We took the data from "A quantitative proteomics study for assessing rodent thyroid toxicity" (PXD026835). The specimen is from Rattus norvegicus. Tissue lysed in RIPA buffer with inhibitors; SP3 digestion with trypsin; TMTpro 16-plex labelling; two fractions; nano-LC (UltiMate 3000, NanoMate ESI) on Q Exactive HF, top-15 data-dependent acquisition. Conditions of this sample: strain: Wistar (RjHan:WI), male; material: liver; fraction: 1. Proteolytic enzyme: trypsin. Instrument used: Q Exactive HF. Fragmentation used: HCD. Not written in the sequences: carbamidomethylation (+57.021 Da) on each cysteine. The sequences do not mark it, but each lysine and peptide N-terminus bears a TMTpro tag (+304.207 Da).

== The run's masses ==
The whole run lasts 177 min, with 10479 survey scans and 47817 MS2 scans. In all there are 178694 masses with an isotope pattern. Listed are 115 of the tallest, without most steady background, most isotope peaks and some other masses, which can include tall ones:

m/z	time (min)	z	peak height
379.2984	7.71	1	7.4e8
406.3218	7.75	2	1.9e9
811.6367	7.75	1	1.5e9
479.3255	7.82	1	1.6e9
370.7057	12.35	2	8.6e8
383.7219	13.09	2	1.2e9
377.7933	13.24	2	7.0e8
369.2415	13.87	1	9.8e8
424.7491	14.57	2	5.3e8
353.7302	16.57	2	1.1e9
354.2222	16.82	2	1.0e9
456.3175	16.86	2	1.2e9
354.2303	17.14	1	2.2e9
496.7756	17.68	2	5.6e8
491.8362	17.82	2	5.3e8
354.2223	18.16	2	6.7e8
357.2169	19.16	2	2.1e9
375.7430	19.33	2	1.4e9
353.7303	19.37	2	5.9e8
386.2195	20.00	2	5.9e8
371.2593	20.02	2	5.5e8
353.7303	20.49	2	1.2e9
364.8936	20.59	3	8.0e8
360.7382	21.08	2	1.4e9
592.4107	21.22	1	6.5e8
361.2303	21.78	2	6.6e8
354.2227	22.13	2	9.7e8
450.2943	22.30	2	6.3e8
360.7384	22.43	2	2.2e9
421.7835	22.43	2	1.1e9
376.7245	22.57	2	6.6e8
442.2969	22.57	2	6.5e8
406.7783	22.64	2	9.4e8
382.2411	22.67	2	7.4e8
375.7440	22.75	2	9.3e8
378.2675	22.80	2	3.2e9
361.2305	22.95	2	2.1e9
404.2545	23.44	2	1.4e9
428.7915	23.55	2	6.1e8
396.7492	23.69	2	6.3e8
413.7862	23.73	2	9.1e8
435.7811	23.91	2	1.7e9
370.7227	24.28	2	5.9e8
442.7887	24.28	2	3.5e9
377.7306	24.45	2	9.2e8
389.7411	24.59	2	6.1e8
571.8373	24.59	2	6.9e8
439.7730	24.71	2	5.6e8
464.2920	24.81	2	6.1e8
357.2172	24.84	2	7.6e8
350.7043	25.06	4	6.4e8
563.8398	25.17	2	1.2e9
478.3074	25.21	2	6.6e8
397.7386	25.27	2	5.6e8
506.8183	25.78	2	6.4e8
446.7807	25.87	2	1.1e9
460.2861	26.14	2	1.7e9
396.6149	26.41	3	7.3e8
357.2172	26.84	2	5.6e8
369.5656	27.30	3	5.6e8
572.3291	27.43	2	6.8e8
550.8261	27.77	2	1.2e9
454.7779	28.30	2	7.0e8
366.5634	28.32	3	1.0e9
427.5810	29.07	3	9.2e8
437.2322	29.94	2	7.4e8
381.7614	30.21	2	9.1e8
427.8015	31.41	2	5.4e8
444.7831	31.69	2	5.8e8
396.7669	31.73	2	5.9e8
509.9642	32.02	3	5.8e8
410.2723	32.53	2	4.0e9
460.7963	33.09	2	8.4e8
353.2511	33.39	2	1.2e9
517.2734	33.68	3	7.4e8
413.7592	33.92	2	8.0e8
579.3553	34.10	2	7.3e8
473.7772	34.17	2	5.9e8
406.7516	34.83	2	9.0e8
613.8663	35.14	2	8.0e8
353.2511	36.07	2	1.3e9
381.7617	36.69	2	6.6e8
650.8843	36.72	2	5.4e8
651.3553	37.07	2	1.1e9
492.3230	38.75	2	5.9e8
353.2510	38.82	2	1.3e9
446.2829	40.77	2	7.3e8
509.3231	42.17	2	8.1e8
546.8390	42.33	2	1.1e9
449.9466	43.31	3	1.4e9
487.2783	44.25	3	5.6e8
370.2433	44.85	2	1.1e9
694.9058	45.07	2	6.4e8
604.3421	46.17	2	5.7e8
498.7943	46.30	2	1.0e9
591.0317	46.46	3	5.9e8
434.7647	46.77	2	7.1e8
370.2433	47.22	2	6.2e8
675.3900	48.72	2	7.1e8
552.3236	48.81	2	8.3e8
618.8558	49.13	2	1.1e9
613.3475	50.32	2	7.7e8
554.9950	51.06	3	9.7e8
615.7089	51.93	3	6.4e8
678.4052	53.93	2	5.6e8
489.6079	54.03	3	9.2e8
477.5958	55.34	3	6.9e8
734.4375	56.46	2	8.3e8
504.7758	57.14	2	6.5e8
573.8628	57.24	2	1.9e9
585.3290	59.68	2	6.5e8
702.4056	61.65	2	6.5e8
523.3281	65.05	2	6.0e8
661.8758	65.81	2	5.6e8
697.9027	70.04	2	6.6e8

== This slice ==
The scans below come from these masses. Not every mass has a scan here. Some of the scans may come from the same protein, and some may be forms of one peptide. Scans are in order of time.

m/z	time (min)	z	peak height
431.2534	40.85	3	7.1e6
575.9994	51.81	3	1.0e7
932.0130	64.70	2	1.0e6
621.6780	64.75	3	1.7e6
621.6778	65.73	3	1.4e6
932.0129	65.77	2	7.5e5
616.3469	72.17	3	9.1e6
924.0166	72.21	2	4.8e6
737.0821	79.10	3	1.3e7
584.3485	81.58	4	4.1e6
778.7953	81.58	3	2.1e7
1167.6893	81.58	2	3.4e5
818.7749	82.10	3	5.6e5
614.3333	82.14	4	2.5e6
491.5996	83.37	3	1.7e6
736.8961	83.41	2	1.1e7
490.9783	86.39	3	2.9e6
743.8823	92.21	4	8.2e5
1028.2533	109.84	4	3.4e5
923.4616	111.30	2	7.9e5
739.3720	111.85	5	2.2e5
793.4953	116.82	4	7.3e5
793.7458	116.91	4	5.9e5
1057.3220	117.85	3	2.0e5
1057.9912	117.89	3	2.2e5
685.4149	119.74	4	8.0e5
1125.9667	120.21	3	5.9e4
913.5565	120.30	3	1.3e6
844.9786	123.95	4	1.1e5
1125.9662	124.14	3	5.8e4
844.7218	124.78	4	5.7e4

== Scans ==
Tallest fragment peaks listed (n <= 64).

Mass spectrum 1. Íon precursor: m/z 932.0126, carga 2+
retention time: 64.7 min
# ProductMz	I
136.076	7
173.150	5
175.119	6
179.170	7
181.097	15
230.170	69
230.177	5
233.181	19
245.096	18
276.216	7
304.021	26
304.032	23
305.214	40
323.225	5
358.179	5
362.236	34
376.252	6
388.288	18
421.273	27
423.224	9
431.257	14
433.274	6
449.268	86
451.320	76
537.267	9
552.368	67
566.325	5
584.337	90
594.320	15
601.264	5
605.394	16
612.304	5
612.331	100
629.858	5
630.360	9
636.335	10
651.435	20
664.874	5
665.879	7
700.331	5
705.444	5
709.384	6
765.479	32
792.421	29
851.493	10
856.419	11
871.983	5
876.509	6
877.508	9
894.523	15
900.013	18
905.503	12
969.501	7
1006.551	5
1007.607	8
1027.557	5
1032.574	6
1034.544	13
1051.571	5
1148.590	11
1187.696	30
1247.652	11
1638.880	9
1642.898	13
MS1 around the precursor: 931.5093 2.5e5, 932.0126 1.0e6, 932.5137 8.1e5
Matched peaks:
136.076  imm(Y)
245.096  internal-PM[Oxidation]
305.214  cleaved tag
358.179  internal-PM[Oxidation]I
362.236  b1
421.273  a2
431.257  b2-H2O
449.268  b2
451.320  y1
552.368  y2
584.337  a3
594.320  b3-H2O
601.264  internal-PM[Oxidation]IEN
612.331  b3
651.435  y3
700.331  internal-PM[Oxidation]IENV
709.384  b4
765.479  y4
792.421  b5-CH4SO
856.419  b5
876.509  y5-H2O
894.523  y5
900.013  precursor-CH4SO++
905.503  b6-CH4SO
969.501  b6
1007.607  y6
1034.544  b7-CH4SO
1148.590  b8-CH4SO
1187.696  y8-CH4SO
1247.652  b9-CH4SO
Candidate: GSYPM[Oxidation]IENVTK
Assignment confidence: almost certain, 99%
Runners-up: n/a
Source protein: a variant or close relative of Cytochrome P450 2C7 (Cyp2c7, P05179)

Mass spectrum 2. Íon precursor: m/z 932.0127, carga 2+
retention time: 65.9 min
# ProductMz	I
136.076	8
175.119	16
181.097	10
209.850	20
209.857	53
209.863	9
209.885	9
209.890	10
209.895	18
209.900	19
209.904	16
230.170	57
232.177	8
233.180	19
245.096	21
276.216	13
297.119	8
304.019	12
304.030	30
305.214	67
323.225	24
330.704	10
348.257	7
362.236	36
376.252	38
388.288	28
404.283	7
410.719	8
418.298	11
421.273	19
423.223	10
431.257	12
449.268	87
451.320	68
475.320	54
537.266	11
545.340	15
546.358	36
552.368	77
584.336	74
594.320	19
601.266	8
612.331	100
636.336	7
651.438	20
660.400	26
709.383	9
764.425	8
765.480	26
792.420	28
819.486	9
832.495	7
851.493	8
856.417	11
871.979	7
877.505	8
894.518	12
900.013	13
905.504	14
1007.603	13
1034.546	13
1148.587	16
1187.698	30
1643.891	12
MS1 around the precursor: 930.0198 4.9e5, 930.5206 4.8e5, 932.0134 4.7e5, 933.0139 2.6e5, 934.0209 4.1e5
The same precursor as scan 1. Shared peaks include that scan's b4, b5, y1, y2, y3, y4, y5 and y6.
Matched peaks:
136.076  imm(Y)
245.096  internal-PM[Oxidation]
305.214  cleaved tag
362.236  b1
421.273  a2
431.257  b2-H2O
449.268  b2
451.320  y1
552.368  y2
584.336  a3
594.320  b3-H2O
601.266  internal-PM[Oxidation]IEN
612.331  b3
651.438  y3
709.383  b4
765.480  y4
792.420  b5-CH4SO
856.417  b5
894.518  y5
900.013  precursor-CH4SO++
905.504  b6-CH4SO
1007.603  y6
1034.546  b7-CH4SO
1148.587  b8-CH4SO
1187.698  y8-CH4SO
Candidate: GSYPM[Oxidation]IENVTK
Assignment confidence: almost certain, 99%
Runners-up: n/a
Source protein: a variant or close relative of Cytochrome P450 2C7 (Cyp2c7, P05179)

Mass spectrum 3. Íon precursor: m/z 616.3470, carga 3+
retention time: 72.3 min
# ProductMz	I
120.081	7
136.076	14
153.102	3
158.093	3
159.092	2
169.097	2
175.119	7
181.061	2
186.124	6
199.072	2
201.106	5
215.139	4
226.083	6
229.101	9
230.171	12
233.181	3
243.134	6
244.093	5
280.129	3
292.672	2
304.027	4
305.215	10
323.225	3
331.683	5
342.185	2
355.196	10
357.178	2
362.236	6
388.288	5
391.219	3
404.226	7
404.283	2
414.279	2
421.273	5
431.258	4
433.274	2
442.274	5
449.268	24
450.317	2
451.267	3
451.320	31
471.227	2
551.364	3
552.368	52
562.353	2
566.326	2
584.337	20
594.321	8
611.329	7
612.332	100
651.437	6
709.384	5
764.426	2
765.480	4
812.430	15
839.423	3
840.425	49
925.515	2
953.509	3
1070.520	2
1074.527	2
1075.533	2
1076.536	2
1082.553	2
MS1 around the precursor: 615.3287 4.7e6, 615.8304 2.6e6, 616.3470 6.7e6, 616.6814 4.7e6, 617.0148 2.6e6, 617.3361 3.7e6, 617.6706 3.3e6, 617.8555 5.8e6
Against scan 1, the neutral mass is about 15.99 Da lighter. Recurring here: that scan's b1, b2, b3, b4, y1, y2, y3 and y4. Shifted by that mass: that scan's b5 to 840.425, b6 to 953.509.
Matched peaks:
136.076  imm(Y)
201.106  internal-PM-CO
215.139  internal-IE-CO
226.083  internal-EN-H2O
229.101  internal-PM
243.134  internal-IE
244.093  internal-EN
305.215  cleaved tag
342.185  internal-PMI
357.178  internal-IEN
362.236  b1
421.273  a2
431.258  b2-H2O
449.268  b2
451.320  y1
471.227  internal-PMIE
552.368  y2
584.337  a3
594.321  b3-H2O
612.332  b3
651.437  y3
709.384  b4
765.480  y4
812.430  a5
840.425  b5
925.515  a6
953.509  b6
1082.553  b7
Candidate: GSYPMIENVTK
Assignment confidence: almost certain, 99%
Runners-up: n/a
Source protein: a variant or close relative of Cytochrome P450 2C7 (Cyp2c7, P05179)

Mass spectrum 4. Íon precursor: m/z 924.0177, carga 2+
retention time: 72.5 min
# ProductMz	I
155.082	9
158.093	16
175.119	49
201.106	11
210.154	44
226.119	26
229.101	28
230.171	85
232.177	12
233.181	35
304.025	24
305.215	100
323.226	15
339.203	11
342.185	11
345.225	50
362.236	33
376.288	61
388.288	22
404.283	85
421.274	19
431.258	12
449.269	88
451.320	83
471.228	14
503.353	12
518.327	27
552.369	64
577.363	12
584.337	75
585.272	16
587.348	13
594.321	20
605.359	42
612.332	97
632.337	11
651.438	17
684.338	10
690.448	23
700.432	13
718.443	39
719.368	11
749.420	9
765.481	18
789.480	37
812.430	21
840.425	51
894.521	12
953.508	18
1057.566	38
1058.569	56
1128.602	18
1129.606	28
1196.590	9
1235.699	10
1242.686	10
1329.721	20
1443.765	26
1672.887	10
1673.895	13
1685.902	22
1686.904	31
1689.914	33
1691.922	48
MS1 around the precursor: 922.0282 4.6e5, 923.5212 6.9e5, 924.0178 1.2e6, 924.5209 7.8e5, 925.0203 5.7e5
Same neutral mass as scan 3, at another charge and at about the same time. Shared peaks include scan 3's b2, b3, b5, b6, y1, y2, y3 and y4.
Matched peaks:
305.215  cleaved tag
342.185  internal-PMI
362.236  b1
421.274  a2
431.258  b2-H2O
449.269  b2
451.320  y1
471.228  internal-PMIE
552.369  y2
584.337  a3
585.272  internal-PMIEN
594.321  b3-H2O
612.332  b3
651.438  y3
684.338  internal-PMIENV
765.481  y4
812.430  a5
840.425  b5
894.521  y5
953.508  b6
1196.590  b8
1235.699  y8
Candidate: GSYPMIENVTK
Assignment confidence: almost certain, 99%
Runners-up: n/a
Source protein: a variant or close relative of Cytochrome P450 2C7 (Cyp2c7, P05179)

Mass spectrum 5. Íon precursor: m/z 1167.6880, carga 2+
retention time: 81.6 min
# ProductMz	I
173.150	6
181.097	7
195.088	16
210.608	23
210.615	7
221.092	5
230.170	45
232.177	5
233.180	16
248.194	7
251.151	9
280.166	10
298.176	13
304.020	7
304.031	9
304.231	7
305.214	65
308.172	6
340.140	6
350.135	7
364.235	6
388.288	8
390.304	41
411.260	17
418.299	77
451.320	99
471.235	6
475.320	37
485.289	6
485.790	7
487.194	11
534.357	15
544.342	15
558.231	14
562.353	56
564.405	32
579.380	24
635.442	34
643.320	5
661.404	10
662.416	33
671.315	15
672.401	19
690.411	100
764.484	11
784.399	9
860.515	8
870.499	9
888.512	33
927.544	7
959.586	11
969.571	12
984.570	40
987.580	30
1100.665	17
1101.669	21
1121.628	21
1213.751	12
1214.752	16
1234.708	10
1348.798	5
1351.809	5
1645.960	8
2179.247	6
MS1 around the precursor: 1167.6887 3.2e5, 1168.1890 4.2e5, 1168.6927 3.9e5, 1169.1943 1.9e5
Matched peaks:
195.088  internal-HG
221.092  internal-GY
251.151  internal-LH
280.166  internal-PTV-H2O
298.176  internal-PTV
305.214  cleaved tag
308.172  internal-LHG
350.135  internal-GYE
364.235  internal-ILH
390.304  a1
411.260  internal-PTVI
418.299  b1
451.320  y1
471.235  internal-LHGY
475.320  b2
487.194  internal-HGYE
534.357  a3
544.342  b3-H2O
562.353  b3
564.405  y2
635.442  y3
661.404  internal-PTVILH
662.416  a4
672.401  b4-H2O
690.411  b4
764.484  y4
860.515  a6
870.499  b6-H2O
888.512  b6
927.544  y5
959.586  a7
969.571  b7-H2O
984.570  y6
987.580  b7
1100.665  b8
1101.669  b8 iso1
1121.628  y7
1213.751  b9
1214.752  b9 iso1
1234.708  y8
Candidate: LGSQPTVILHGYEAIK
Assignment confidence: almost certain, 99%
Runners-up: n/a
Source protein: Cytochrome P450 2C7 (Cyp2c7, P05179)

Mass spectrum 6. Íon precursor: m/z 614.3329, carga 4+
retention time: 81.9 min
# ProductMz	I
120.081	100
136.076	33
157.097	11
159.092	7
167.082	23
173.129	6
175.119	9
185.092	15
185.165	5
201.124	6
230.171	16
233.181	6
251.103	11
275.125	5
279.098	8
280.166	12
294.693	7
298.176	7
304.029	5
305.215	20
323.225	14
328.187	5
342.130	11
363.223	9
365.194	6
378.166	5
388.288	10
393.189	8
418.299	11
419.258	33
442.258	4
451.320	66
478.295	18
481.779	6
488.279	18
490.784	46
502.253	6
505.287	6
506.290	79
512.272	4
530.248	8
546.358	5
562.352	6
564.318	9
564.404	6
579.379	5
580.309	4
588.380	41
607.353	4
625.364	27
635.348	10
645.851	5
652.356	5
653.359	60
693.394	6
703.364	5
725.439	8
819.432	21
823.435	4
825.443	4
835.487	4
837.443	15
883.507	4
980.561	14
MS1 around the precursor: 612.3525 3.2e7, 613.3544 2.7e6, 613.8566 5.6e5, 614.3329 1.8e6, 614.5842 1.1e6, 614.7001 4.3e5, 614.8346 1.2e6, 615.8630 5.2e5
Matched peaks:
120.081  imm(F)
136.076  imm(Y)
157.097  internal-PS-CO
167.082  internal-PS-H2O
173.129  internal-SL-CO
185.092  internal-PS
201.124  internal-SL
251.103  internal-DY-CO
275.125  internal-HH
279.098  internal-DY
280.166  internal-PSL-H2O
294.693  y2++
298.176  internal-PSL
305.215  cleaved tag
328.187  internal-LVD
363.223  y3++
378.166  internal-VDY
393.189  internal-PGTH
419.258  b1
442.258  y5++
451.320  y1
478.295  a2
481.779  y6-H2O++
488.279  b2-H2O
490.784  y6++
506.290  b2
512.272  internal-PSLVD
530.248  internal-PGTHH
564.318  y7++
588.380  y2
625.364  a3
635.348  b3-H2O
645.851  y8++
653.359  b3
703.364  y9++
725.439  y3
819.432  b5-H2O
837.443  b5
883.507  y5
980.561  y6
Candidate: NSFPSLVDYFPGTHHK
Assignment confidence: almost certain, 99%
Runners-up: n/a
Source protein: a variant or close relative of Cytochrome P450 2C7 (Cyp2c7, P05179)

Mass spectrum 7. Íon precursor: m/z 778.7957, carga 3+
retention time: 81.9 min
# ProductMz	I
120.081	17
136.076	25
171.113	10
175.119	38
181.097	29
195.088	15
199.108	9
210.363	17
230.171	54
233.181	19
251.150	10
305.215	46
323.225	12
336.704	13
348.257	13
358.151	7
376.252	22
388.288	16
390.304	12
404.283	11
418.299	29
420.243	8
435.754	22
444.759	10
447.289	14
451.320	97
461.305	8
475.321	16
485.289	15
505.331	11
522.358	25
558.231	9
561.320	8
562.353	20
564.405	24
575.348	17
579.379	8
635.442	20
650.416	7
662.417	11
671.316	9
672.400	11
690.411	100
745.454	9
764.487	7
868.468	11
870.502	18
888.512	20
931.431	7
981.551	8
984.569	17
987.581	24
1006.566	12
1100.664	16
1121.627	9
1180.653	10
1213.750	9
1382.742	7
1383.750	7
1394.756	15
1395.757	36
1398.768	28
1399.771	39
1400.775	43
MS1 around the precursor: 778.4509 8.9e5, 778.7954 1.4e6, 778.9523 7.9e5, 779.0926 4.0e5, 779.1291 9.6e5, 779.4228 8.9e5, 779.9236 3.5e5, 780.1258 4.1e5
The same neutral mass as scan 5, at another charge and at about the same time. Shared peaks include scan 5's b8, b9, y1, y2, y3, y4, y6 and y7.
Matched peaks:
136.076  imm(Y)
305.215  cleaved tag
358.151  internal-HGY
390.304  a1
418.299  b1
451.320  y1
475.321  b2
561.320  y7++
562.353  b3
564.405  y2
635.442  y3
662.417  a4
672.400  b4-H2O
690.411  b4
764.487  y4
870.502  b6-H2O
888.512  b6
984.569  y6
987.581  b7
1100.664  b8
1121.627  y7
1213.750  b9
Candidate: LGSQPTVILHGYEAIK
Assignment confidence: almost certain, 99%
Runners-up: n/a
Source protein: Cytochrome P450 2C7 (Cyp2c7, P05179)

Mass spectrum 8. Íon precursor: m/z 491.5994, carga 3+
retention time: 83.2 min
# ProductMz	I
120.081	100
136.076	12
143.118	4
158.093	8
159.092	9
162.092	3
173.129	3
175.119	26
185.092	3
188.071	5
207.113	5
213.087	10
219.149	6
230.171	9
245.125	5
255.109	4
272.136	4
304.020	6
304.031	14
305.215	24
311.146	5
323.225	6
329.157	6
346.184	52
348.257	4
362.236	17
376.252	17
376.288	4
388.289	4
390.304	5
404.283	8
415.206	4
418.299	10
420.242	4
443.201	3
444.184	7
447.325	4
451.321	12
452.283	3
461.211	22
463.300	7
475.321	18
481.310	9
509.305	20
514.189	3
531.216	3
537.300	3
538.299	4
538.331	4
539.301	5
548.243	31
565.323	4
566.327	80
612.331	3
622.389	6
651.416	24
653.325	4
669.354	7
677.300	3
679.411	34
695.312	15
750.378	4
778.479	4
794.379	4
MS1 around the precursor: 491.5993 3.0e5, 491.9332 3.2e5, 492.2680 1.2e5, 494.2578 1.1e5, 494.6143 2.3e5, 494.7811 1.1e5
Matched peaks:
120.081  imm(F)
158.093  y1-NH3
175.119  y1
272.136  y2-NH3
305.215  cleaved tag
329.157  y3-NH3
346.184  y3
362.236  b1
443.201  y4-H2O
444.184  y4-NH3
461.211  y4
481.310  a2
509.305  b2
531.216  y5-NH3
538.331  a3
548.243  y5
566.327  b3
651.416  a4
677.300  y6-H2O
679.411  b4
695.312  y6
778.479  b5
794.379  y7
Candidate: GFGIVFSN[Deamidated]GNR
Assignment confidence: almost certain, 99%
Runners-up: n/a
Source protein: Cytochrome P450 2C7 (Cyp2c7, P05179)

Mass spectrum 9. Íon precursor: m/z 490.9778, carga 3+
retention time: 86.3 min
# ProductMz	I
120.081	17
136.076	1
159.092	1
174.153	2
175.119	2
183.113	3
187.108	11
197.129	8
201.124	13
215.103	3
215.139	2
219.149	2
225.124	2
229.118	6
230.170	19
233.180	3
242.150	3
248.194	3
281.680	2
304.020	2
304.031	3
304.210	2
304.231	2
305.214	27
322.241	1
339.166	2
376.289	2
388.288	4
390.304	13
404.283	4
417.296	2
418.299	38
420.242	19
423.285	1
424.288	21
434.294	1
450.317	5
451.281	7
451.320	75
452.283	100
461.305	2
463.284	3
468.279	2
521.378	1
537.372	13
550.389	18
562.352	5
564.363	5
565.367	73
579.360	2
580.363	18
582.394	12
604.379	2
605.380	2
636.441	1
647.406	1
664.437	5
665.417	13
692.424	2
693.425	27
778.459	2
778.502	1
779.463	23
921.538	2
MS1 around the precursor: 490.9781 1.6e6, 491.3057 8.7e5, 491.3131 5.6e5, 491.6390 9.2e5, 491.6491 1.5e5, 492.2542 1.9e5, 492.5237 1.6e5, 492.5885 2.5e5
Matched peaks:
120.081  imm(F)
187.108  internal-DV-CO
201.124  internal-ID-CO
215.103  internal-DV
229.118  internal-ID
242.150  internal-LQ
305.214  cleaved tag
424.288  a1
434.294  y1-NH3
451.320  y1
452.283  b1
537.372  a2
550.389  y2
565.367  b2
647.406  y3-H2O
665.417  y3
693.425  b3
778.502  y4
921.538  b5
Candidate: FLQIDVK
Assignment confidence: almost certain, 98%
Runners-up: n/a
Source protein: Cytochrome P450 2C7 (Cyp2c7, P05179) (or a close relative)

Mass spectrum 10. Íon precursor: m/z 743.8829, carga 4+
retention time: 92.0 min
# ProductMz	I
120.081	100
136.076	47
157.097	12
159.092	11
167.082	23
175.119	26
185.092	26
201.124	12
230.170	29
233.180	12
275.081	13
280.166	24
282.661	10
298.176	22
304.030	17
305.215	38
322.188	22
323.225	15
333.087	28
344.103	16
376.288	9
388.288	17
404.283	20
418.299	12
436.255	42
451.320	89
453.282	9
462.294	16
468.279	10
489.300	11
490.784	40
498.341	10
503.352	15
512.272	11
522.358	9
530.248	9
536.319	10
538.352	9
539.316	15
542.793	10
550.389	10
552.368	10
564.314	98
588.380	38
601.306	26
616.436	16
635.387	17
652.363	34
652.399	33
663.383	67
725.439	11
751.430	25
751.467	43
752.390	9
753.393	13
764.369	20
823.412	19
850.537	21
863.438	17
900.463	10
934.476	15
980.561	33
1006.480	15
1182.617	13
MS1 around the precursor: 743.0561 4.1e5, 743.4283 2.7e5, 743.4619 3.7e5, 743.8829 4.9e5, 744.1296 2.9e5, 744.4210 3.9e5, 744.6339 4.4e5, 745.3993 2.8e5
Compared with scan 6, the neutral mass is about 518.20 Da heavier. The peaks in common include scan 6's y1, y2, y3, y6 and y6++.
Matched peaks:
120.081  imm(F)
136.076  imm(Y)
157.097  internal-PS-CO
167.082  internal-PS-H2O
185.092  internal-PS
201.124  internal-SL
275.081  internal-CN
280.166  internal-PSL-H2O
298.176  internal-PSL
305.215  cleaved tag
436.255  b1
451.320  y1
490.784  y6++
512.272  internal-PSLVD
530.248  internal-PGTHH
536.319  a2
564.314  b2
588.380  y2
635.387  a3
663.383  b3
725.439  y3
823.412  b4
980.561  y6
1006.480  b6-H2O
Candidate: MQVCNSFPSLVDYFPGTHHK
Assignment confidence: highly likely, 90%
Runners-up: n/a
Source protein: a variant or close relative of Cytochrome P450 2C7 (Cyp2c7, P05179)

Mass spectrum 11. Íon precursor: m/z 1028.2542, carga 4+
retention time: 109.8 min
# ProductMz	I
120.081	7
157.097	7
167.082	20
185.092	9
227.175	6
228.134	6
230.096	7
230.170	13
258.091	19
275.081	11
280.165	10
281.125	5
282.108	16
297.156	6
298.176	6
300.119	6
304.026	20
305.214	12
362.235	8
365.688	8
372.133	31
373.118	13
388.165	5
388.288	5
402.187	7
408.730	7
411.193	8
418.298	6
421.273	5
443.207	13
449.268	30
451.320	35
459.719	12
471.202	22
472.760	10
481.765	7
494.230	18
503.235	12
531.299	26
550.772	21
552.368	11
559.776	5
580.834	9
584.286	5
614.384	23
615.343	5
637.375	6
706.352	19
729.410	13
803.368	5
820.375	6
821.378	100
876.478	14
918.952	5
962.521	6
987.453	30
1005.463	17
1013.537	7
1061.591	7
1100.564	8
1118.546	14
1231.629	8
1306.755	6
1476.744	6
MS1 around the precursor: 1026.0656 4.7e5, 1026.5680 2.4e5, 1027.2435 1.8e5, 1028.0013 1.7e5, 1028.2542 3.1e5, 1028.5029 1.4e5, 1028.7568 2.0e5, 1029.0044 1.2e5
Matched peaks:
120.081  imm(F)
157.097  internal-SP-CO
167.082  internal-SP-H2O
185.092  internal-SP
227.175  internal-LI
228.134  internal-LN
230.096  internal-PC-CO
258.091  internal-PC
275.081  internal-NC
280.165  internal-PSL-H2O
282.108  internal-DPS-H2O
298.176  internal-PSL
300.119  internal-DPS
305.214  cleaved tag
362.235  b1
372.133  internal-PCN
373.118  internal-PCD
388.165  internal-LNC
421.273  a2
449.268  b2
451.320  y1
471.202  internal-PCNV
584.286  internal-PCNVI
614.384  y2
706.352  b4
729.410  y3
803.368  b5-H2O
821.378  b5
876.478  y4
918.952  y12++
987.453  b7-H2O
1005.463  b7
1013.537  y5
1100.564  y6
1118.546  b8
1231.629  b9
1476.744  y9
Candidate: GSPCDPSLILNCAPCNVICSITFQSHFDYK with an M+1 precursor
Assignment confidence: highly likely, 95%
Runners-up: n/a
Source protein: a variant or close relative of Cytochrome P450 2C7 (Cyp2c7, P05179)

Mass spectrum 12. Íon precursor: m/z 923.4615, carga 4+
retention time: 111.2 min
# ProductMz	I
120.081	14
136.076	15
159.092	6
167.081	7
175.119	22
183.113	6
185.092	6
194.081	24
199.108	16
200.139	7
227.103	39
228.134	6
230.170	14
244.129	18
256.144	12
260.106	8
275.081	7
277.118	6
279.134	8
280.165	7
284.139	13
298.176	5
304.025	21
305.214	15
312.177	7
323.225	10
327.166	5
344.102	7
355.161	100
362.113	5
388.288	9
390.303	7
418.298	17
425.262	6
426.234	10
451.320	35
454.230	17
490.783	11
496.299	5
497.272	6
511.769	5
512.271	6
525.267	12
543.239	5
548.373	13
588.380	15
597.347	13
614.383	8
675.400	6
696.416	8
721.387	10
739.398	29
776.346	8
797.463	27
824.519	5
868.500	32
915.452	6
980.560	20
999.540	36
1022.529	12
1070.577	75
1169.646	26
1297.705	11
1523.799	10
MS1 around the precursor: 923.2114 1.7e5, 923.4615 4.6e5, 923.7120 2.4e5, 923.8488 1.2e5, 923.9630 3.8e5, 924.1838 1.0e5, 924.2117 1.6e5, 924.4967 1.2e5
Matched peaks:
120.081  imm(F)
136.076  imm(Y)
159.092  imm(W)
280.165  internal-PSL-H2O
298.176  internal-PSL
305.214  cleaved tag
344.102  internal-CNS-H2O
362.113  internal-CNS
390.303  a1
418.298  b1
451.320  y1
490.783  y6++
512.271  internal-PSLVD
543.239  internal-PWMQ
588.380  y2
675.400  b4-CH4SO
721.387  b4-H2O
739.398  b4
980.560  y6
1022.529  b6
Candidate: IM[Oxidation]SSPWMQVCNSFPSLVDYFPGTHHK with an M+1 precursor
Assignment confidence: about even, 60%
Runners-up: n/a
Source protein: a variant or close relative of Cytochrome P450 2C7 (Cyp2c7, P05179), if the peptide is right

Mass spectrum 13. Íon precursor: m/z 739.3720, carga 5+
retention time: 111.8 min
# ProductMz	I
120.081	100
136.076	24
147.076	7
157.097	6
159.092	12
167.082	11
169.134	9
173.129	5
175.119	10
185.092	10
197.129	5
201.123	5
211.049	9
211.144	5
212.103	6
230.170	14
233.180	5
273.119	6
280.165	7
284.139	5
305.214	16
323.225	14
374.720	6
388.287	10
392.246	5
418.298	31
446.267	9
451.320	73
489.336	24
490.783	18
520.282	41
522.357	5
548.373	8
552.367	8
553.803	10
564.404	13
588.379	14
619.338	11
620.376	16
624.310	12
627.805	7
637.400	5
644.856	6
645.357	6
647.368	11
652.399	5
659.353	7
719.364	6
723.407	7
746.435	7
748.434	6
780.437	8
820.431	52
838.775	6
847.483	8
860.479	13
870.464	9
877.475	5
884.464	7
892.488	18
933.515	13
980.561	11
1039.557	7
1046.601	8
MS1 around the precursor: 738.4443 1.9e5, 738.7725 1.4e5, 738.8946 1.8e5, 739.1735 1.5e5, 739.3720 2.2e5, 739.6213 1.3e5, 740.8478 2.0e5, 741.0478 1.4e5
Matched peaks:
120.081  imm(F)
136.076  imm(Y)
159.092  imm(W)
305.214  cleaved tag
418.298  b1
451.320  y1
490.783  y6++
588.379  y2
723.407  b4
980.561  y6
Candidate: IMSSPWM[Oxidation]QVCNSFPSLVDYFPGTHHK with an M+3 precursor
Assignment confidence: about even, 50%
Runners-up: IM[Oxidation]SSPWMQVCNSFPSLVDYFPGTHHK with an M+3 precursor [less likely, 5%]
Source protein: a variant or close relative of Cytochrome P450 2C7 (Cyp2c7, P05179), if the peptide is right

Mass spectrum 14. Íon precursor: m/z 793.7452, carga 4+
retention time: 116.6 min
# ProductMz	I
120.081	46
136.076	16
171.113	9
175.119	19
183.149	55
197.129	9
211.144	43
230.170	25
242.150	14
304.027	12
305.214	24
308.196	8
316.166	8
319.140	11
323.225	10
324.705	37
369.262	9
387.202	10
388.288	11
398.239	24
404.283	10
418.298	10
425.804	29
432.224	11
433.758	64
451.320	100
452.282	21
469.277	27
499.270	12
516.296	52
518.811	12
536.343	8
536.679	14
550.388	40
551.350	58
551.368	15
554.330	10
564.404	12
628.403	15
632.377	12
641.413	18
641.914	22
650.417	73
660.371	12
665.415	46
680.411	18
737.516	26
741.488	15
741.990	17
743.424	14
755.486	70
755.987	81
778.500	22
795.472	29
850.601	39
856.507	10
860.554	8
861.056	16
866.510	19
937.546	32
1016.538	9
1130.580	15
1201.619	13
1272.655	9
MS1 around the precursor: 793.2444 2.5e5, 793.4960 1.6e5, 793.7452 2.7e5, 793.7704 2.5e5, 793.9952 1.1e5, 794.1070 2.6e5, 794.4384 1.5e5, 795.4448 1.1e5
Matched peaks:
120.081  imm(F)
305.214  cleaved tag
308.196  internal-LPP
319.140  internal-GNF
369.262  b1++
398.239  internal-IIGN
425.804  b2++
432.224  internal-IGNF
451.320  y1
550.388  y2
551.368  b5++
641.413  b7-H2O++
641.914  b7-H2O++ iso1
650.417  b7++
665.415  y3
737.516  b1
755.486  b9++
755.987  b9++ iso1
778.500  y4
850.601  b2
860.554  b11++
861.056  b11++ iso1
Candidate: KLPPGPTPLPIIGNFLQIDVK with an M+2 precursor
Assignment confidence: almost certain, 98%
Runners-up: n/a
Source protein: Cytochrome P450 2C7 (Cyp2c7, P05179)

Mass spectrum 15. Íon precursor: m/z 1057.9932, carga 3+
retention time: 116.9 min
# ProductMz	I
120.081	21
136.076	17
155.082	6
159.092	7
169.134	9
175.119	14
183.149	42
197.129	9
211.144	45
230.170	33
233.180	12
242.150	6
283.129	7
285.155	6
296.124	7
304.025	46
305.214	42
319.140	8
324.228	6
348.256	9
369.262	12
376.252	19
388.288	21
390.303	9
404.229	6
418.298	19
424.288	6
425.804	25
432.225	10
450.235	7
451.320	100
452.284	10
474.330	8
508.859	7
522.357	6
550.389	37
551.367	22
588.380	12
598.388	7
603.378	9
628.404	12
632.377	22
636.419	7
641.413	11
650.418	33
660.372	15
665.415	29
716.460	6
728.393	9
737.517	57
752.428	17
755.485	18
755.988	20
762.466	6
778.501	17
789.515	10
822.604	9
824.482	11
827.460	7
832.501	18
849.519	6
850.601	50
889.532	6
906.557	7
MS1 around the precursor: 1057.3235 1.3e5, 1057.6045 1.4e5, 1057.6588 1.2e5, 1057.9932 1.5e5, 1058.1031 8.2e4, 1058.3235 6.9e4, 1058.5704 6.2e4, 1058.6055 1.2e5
Matched peaks:
120.081  imm(F)
155.082  internal-PG
183.149  internal-LP-CO
211.144  internal-LP
242.150  internal-LQ
285.155  internal-IGN
305.214  cleaved tag
319.140  internal-GNF
324.228  internal-LPI
369.262  b1++
425.804  b2++
432.225  internal-IGNF
450.235  internal-PPGPT
451.320  y1
474.330  b3++
550.389  y2
551.367  b5++
641.413  b7-H2O++
650.418  b7++
665.415  y3
737.517  b1
755.485  b9++
755.988  b9++ iso1
778.501  y4
822.604  a2
850.601  b2
889.532  y5-NH3
906.557  y5
Candidate: KLPPGPTPLPIIGNFLQIDVK with an M+2 precursor
Assignment confidence: almost certain, 99%
Runners-up: n/a
Source protein: Cytochrome P450 2C7 (Cyp2c7, P05179)

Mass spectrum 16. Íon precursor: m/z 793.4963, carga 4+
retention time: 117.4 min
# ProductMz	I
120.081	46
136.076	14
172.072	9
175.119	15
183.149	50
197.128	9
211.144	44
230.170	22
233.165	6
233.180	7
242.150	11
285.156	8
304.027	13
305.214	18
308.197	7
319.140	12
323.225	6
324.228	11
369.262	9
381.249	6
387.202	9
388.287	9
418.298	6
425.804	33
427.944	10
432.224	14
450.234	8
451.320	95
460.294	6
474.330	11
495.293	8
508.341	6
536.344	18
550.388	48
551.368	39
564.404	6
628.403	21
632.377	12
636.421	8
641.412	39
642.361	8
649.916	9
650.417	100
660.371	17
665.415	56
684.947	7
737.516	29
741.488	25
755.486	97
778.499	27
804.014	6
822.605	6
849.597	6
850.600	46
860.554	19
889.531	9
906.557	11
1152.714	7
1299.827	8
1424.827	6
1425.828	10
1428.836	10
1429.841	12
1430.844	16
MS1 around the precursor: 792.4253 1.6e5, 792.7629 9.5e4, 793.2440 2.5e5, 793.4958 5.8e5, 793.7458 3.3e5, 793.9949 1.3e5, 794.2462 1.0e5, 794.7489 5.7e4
Matched peaks:
120.081  imm(F)
172.072  internal-GN
183.149  internal-LP-CO
211.144  internal-LP
242.150  internal-LQ
285.156  internal-IGN
305.214  cleaved tag
308.197  internal-LPP
319.140  internal-GNF
324.228  internal-LPI
369.262  b1++
381.249  internal-PIIG
425.804  b2++
432.224  internal-IGNF
450.234  internal-PPGPT
451.320  y1
474.330  b3++
495.293  internal-PIIGN
550.388  y2
551.368  b5++
641.412  b7-H2O++
642.361  internal-PIIGNF
650.417  b7++
665.415  y3
737.516  b1
755.486  b9++
778.499  y4
804.014  b10++
822.605  a2
850.600  b2
860.554  b11++
889.531  y5-NH3
906.557  y5
1299.827  b7
Candidate: KLPPGPTPLPIIGNFLQIDVK with an M+1 precursor
Assignment confidence: almost certain, 98%
Runners-up: n/a
Source protein: Cytochrome P450 2C7 (Cyp2c7, P05179)

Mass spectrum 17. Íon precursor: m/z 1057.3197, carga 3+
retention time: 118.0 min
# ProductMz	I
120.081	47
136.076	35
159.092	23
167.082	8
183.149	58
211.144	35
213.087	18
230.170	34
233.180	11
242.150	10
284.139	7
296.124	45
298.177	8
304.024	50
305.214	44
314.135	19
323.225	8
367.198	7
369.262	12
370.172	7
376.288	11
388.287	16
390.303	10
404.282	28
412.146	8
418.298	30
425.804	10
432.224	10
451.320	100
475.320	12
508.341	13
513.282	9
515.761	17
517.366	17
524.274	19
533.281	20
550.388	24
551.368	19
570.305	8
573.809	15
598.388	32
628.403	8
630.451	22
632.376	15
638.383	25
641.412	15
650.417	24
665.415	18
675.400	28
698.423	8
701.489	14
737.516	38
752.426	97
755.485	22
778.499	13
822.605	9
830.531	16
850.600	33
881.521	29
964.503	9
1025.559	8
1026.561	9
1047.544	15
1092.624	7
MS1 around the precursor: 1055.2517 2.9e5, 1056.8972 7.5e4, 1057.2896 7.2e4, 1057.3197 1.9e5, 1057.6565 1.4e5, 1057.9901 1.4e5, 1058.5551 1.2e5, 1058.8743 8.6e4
Compared with scan 9, this peptide measures about 1699.03 Da heavier. The peaks in common include scan 9's y1, y2, y3 and y4.
Matched peaks:
120.081  imm(F)
305.214  cleaved tag
369.262  b1++
425.804  b2++
432.224  internal-IGNF
451.320  y1
550.388  y2
551.368  b5++
641.412  b7-H2O++
650.417  b7++
665.415  y3
737.516  b1
755.485  b9++
778.499  y4
822.605  a2
850.600  b2
Candidate: KLPPGPTPLPIIGNFLQIDVK
Assignment confidence: highly likely, 90%
Runners-up: n/a
Source protein: Cytochrome P450 2C7 (Cyp2c7, P05179)

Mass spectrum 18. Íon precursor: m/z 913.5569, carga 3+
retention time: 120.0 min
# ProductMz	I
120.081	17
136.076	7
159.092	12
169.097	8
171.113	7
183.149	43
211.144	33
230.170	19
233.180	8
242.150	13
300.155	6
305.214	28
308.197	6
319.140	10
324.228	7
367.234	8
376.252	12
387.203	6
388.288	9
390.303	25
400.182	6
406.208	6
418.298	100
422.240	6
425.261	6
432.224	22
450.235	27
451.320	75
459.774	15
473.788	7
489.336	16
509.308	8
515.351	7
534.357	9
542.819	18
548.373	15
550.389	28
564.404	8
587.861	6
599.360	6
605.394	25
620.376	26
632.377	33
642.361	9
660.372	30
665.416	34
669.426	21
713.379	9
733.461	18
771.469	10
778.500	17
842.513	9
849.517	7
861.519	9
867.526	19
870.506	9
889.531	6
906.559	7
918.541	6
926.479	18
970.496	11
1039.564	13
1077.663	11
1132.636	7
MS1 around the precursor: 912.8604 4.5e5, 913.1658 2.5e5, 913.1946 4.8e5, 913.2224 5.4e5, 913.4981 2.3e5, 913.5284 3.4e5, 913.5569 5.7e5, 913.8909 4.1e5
Matched peaks:
120.081  imm(F)
305.214  cleaved tag
308.197  internal-PLP
319.140  internal-GNF
324.228  internal-LPI
390.303  a1
418.298  b1
432.224  internal-IGNF
450.235  internal-PPGPT
451.320  y1
515.351  b2
550.389  y2
642.361  internal-PIIGNF
665.416  y3
669.426  b4
778.500  y4
849.517  b6-H2O
867.526  b6
889.531  y5-NH3
906.559  y5
1077.663  b8
Candidate: LPPGPTPLPIIGNFLQIDVK with an M+1 precursor
Assignment confidence: almost certain, 99%
Runners-up: n/a
Source protein: Cytochrome P450 2C7 (Cyp2c7, P05179)

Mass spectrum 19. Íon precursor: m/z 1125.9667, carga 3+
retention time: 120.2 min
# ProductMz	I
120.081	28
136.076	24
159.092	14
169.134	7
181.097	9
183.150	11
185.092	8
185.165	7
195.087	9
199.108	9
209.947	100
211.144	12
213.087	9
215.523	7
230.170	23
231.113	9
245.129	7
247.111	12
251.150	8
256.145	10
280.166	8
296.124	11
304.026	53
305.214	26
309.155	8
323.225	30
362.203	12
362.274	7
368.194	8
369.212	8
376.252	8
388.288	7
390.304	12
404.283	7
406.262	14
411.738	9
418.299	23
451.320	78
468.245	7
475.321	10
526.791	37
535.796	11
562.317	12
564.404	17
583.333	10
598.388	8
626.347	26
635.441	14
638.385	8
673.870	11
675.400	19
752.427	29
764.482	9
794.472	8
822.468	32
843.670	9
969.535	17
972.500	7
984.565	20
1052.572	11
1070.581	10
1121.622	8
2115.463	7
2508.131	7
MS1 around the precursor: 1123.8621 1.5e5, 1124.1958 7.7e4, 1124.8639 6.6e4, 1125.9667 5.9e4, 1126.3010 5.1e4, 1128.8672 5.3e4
Compared with scan 7, the neutral mass is about 1041.51 Da heavier. The peaks in common include that scan's y1, y2, y3, y4, y6 and y7.
Matched peaks:
120.081  imm(F)
136.076  imm(Y)
305.214  cleaved tag
406.262  b1
451.320  y1
564.404  y2
626.347  b3
635.441  y3
764.482  y4
794.472  a5
822.468  b5
969.535  b6
984.565  y6
1052.572  b7-H2O
1070.581  b7
1121.622  y7
Candidate: TYGPVFTLYLGSQPTVILHGYEAIK
Assignment confidence: highly likely, 90%
Runners-up: n/a
Source protein: Cytochrome P450 2C7 (Cyp2c7, P05179)

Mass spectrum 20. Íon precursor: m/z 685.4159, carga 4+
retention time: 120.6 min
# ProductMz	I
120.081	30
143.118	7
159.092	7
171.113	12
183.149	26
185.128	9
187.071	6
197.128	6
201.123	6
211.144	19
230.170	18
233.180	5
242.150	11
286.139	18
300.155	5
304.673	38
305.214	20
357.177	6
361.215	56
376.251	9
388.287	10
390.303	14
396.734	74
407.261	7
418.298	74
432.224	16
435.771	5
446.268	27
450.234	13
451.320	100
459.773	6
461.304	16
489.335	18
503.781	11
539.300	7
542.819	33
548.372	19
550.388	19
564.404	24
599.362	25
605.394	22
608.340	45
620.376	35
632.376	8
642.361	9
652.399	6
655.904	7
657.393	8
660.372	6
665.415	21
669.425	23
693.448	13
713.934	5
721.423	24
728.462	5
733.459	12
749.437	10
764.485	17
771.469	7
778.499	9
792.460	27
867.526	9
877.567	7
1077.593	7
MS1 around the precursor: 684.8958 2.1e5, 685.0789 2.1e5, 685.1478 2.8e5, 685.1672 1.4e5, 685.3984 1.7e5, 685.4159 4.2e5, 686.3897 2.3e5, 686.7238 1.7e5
Relative to scan 17, the neutral mass is about 431.30 Da lighter. Recurring here: scan 17's y1, y2, y3 and y4.
Matched peaks:
120.081  imm(F)
286.139  internal-IGN[Deamidated]
305.214  cleaved tag
357.177  internal-QID
390.303  a1
418.298  b1
450.234  internal-PPGPT
451.320  y1
550.388  y2
665.415  y3
669.425  b4
778.499  y4
867.526  b6
Candidate: LPPGPTPLPIIGN[Deamidated]FLQIDVK
Assignment confidence: more likely than not, 70%
Runners-up: LPPGPTPLPIIGNFLQ[Deamidated]IDVK [less likely, 10%]; LPPGPTPLPIIGNFLQIDVK with an M+1 precursor [less likely, 5%]
Source protein: Cytochrome P450 2C7 (Cyp2c7, P05179)

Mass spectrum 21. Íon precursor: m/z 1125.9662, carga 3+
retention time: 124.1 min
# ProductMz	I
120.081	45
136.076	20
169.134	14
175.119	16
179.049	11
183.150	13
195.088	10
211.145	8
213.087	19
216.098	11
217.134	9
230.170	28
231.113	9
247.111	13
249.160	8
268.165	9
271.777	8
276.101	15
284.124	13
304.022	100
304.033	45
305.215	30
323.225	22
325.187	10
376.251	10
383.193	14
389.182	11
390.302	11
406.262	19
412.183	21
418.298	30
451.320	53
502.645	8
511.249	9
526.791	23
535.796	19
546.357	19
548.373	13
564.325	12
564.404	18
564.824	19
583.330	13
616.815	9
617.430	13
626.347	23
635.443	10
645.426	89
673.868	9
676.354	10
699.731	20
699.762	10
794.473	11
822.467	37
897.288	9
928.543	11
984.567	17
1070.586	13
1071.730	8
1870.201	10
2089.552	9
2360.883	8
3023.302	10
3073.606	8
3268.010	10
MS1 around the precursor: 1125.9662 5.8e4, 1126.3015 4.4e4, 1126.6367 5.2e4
Same precursor as scan 19, but 4 min later. The peaks in common include that scan's b1, b3, b5, b7, y1, y2, y3 and y6.
Matched peaks:
120.081  imm(F)
136.076  imm(Y)
305.215  cleaved tag
406.262  b1
451.320  y1
564.404  y2
617.430  y3-H2O
626.347  b3
635.443  y3
794.473  a5
822.467  b5
984.567  y6
1070.586  b7
Candidate: TYGPVFTLYLGSQPTVILHGYEAIK
Assignment confidence: highly likely, 90%
Runners-up: n/a
Source protein: Cytochrome P450 2C7 (Cyp2c7, P05179)

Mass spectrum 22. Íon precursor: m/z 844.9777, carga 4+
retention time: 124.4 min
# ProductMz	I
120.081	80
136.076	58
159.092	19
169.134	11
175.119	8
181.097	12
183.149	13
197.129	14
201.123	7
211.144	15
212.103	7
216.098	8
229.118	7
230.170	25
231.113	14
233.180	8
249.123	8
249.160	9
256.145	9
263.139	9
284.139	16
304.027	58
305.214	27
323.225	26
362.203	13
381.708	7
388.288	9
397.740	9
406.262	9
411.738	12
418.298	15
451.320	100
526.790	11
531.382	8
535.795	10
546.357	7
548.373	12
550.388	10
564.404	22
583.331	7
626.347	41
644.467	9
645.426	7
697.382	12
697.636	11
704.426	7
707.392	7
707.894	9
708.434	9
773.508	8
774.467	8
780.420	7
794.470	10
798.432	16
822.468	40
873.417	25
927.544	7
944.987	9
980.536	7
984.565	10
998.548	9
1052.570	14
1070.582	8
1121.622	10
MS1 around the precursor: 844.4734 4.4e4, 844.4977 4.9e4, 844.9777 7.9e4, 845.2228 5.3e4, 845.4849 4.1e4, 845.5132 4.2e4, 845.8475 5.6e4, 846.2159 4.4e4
Matched peaks:
120.081  imm(F)
136.076  imm(Y)
305.214  cleaved tag
406.262  b1
451.320  y1
564.404  y2
626.347  b3
774.467  y11++
794.470  a5
822.468  b5
927.544  y5
984.565  y6
1052.570  b7-H2O
1070.582  b7
1121.622  y7
Candidate: TYGPVFTLYLGSQPTVILHGYEAIK with an M+1 precursor
Assignment confidence: highly likely, 90%
Runners-up: n/a
Source protein: Cytochrome P450 2C7 (Cyp2c7, P05179)

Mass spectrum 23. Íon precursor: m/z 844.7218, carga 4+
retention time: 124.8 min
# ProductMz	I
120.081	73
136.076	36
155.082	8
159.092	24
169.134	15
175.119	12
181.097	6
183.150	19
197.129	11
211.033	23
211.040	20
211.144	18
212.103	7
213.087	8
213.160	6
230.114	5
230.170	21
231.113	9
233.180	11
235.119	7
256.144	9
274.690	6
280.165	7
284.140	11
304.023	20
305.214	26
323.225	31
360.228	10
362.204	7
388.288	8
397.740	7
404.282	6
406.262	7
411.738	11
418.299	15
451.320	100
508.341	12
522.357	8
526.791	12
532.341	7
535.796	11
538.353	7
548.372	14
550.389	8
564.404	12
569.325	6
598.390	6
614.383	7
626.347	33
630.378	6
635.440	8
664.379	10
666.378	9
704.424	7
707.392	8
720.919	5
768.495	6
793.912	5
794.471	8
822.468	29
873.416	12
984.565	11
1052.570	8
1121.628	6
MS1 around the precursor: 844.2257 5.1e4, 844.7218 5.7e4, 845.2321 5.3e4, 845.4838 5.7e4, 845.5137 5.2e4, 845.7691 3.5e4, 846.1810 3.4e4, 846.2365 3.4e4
The same neutral mass as scan 21, in a different charge state. Shared peaks include that scan's b1, b3, b5, y1, y2, y3 and y6.
Matched peaks:
120.081  imm(F)
136.076  imm(Y)
305.214  cleaved tag
406.262  b1
451.320  y1
564.404  y2
569.325  b2
626.347  b3
635.440  y3
794.471  a5
822.468  b5
984.565  y6
1052.570  b7-H2O
1121.628  y7
Candidate: TYGPVFTLYLGSQPTVILHGYEAIK
Assignment confidence: highly likely, 90%
Runners-up: n/a
Source protein: Cytochrome P450 2C7 (Cyp2c7, P05179)

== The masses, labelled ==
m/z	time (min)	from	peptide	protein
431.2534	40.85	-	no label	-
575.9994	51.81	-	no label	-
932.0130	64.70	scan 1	GSYPM[Oxidation]IENVTK	a variant or close relative of Cyp2c7
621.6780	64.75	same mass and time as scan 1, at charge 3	GSYPM[Oxidation]IENVTK	a variant or close relative of Cyp2c7
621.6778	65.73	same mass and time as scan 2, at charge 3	GSYPM[Oxidation]IENVTK	a variant or close relative of Cyp2c7
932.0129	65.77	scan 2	GSYPM[Oxidation]IENVTK	a variant or close relative of Cyp2c7
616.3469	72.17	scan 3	GSYPMIENVTK	a variant or close relative of Cyp2c7
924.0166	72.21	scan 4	GSYPMIENVTK	a variant or close relative of Cyp2c7
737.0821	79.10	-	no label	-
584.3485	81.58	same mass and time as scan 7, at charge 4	LGSQPTVILHGYEAIK	Cyp2c7
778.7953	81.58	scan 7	LGSQPTVILHGYEAIK	Cyp2c7
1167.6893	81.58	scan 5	LGSQPTVILHGYEAIK	Cyp2c7
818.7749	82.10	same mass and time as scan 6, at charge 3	NSFPSLVDYFPGTHHK	a variant or close relative of Cyp2c7
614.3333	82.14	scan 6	NSFPSLVDYFPGTHHK	a variant or close relative of Cyp2c7
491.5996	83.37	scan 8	GFGIVFSN[Deamidated]GNR	Cyp2c7
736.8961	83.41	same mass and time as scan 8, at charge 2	GFGIVFSN[Deamidated]GNR	Cyp2c7
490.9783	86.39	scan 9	FLQIDVK	Cyp2c7 (or a close relative)
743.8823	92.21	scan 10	MQVCNSFPSLVDYFPGTHHK	a variant or close relative of Cyp2c7
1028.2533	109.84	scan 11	GSPCDPSLILNCAPCNVICSITFQSHFDYK with an M+1 precursor	a variant or close relative of Cyp2c7
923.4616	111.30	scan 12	IM[Oxidation]SSPWMQVCNSFPSLVDYFPGTHHK with an M+1 precursor (uncertain)	a variant or close relative of Cyp2c7, if the peptide is right
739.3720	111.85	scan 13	IMSSPWM[Oxidation]QVCNSFPSLVDYFPGTHHK with an M+3 precursor (uncertain)	a variant or close relative of Cyp2c7, if the peptide is right
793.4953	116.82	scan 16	KLPPGPTPLPIIGNFLQIDVK with an M+1 precursor	Cyp2c7
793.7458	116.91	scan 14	KLPPGPTPLPIIGNFLQIDVK with an M+2 precursor	Cyp2c7
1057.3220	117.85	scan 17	KLPPGPTPLPIIGNFLQIDVK	Cyp2c7
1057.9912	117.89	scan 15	KLPPGPTPLPIIGNFLQIDVK with an M+2 precursor	Cyp2c7
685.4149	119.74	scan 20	LPPGPTPLPIIGN[Deamidated]FLQIDVK (uncertain)	Cyp2c7
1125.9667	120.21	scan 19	TYGPVFTLYLGSQPTVILHGYEAIK	Cyp2c7
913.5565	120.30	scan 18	LPPGPTPLPIIGNFLQIDVK with an M+1 precursor	Cyp2c7
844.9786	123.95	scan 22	TYGPVFTLYLGSQPTVILHGYEAIK with an M+1 precursor	Cyp2c7
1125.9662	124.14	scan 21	TYGPVFTLYLGSQPTVILHGYEAIK	Cyp2c7
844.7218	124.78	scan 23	TYGPVFTLYLGSQPTVILHGYEAIK	Cyp2c7

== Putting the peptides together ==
- Scans 1, 2, 3, 4, 5, 6, 7, 8, 9, 10, 11, 14, 15, 16, 17, 18, 19, 20, 21, 22 and 23: 10 peptides of Cytochrome P450 2C7 (Cyp2c7, P05179) or of its close relatives. Scans 12 and 13 may belong here too.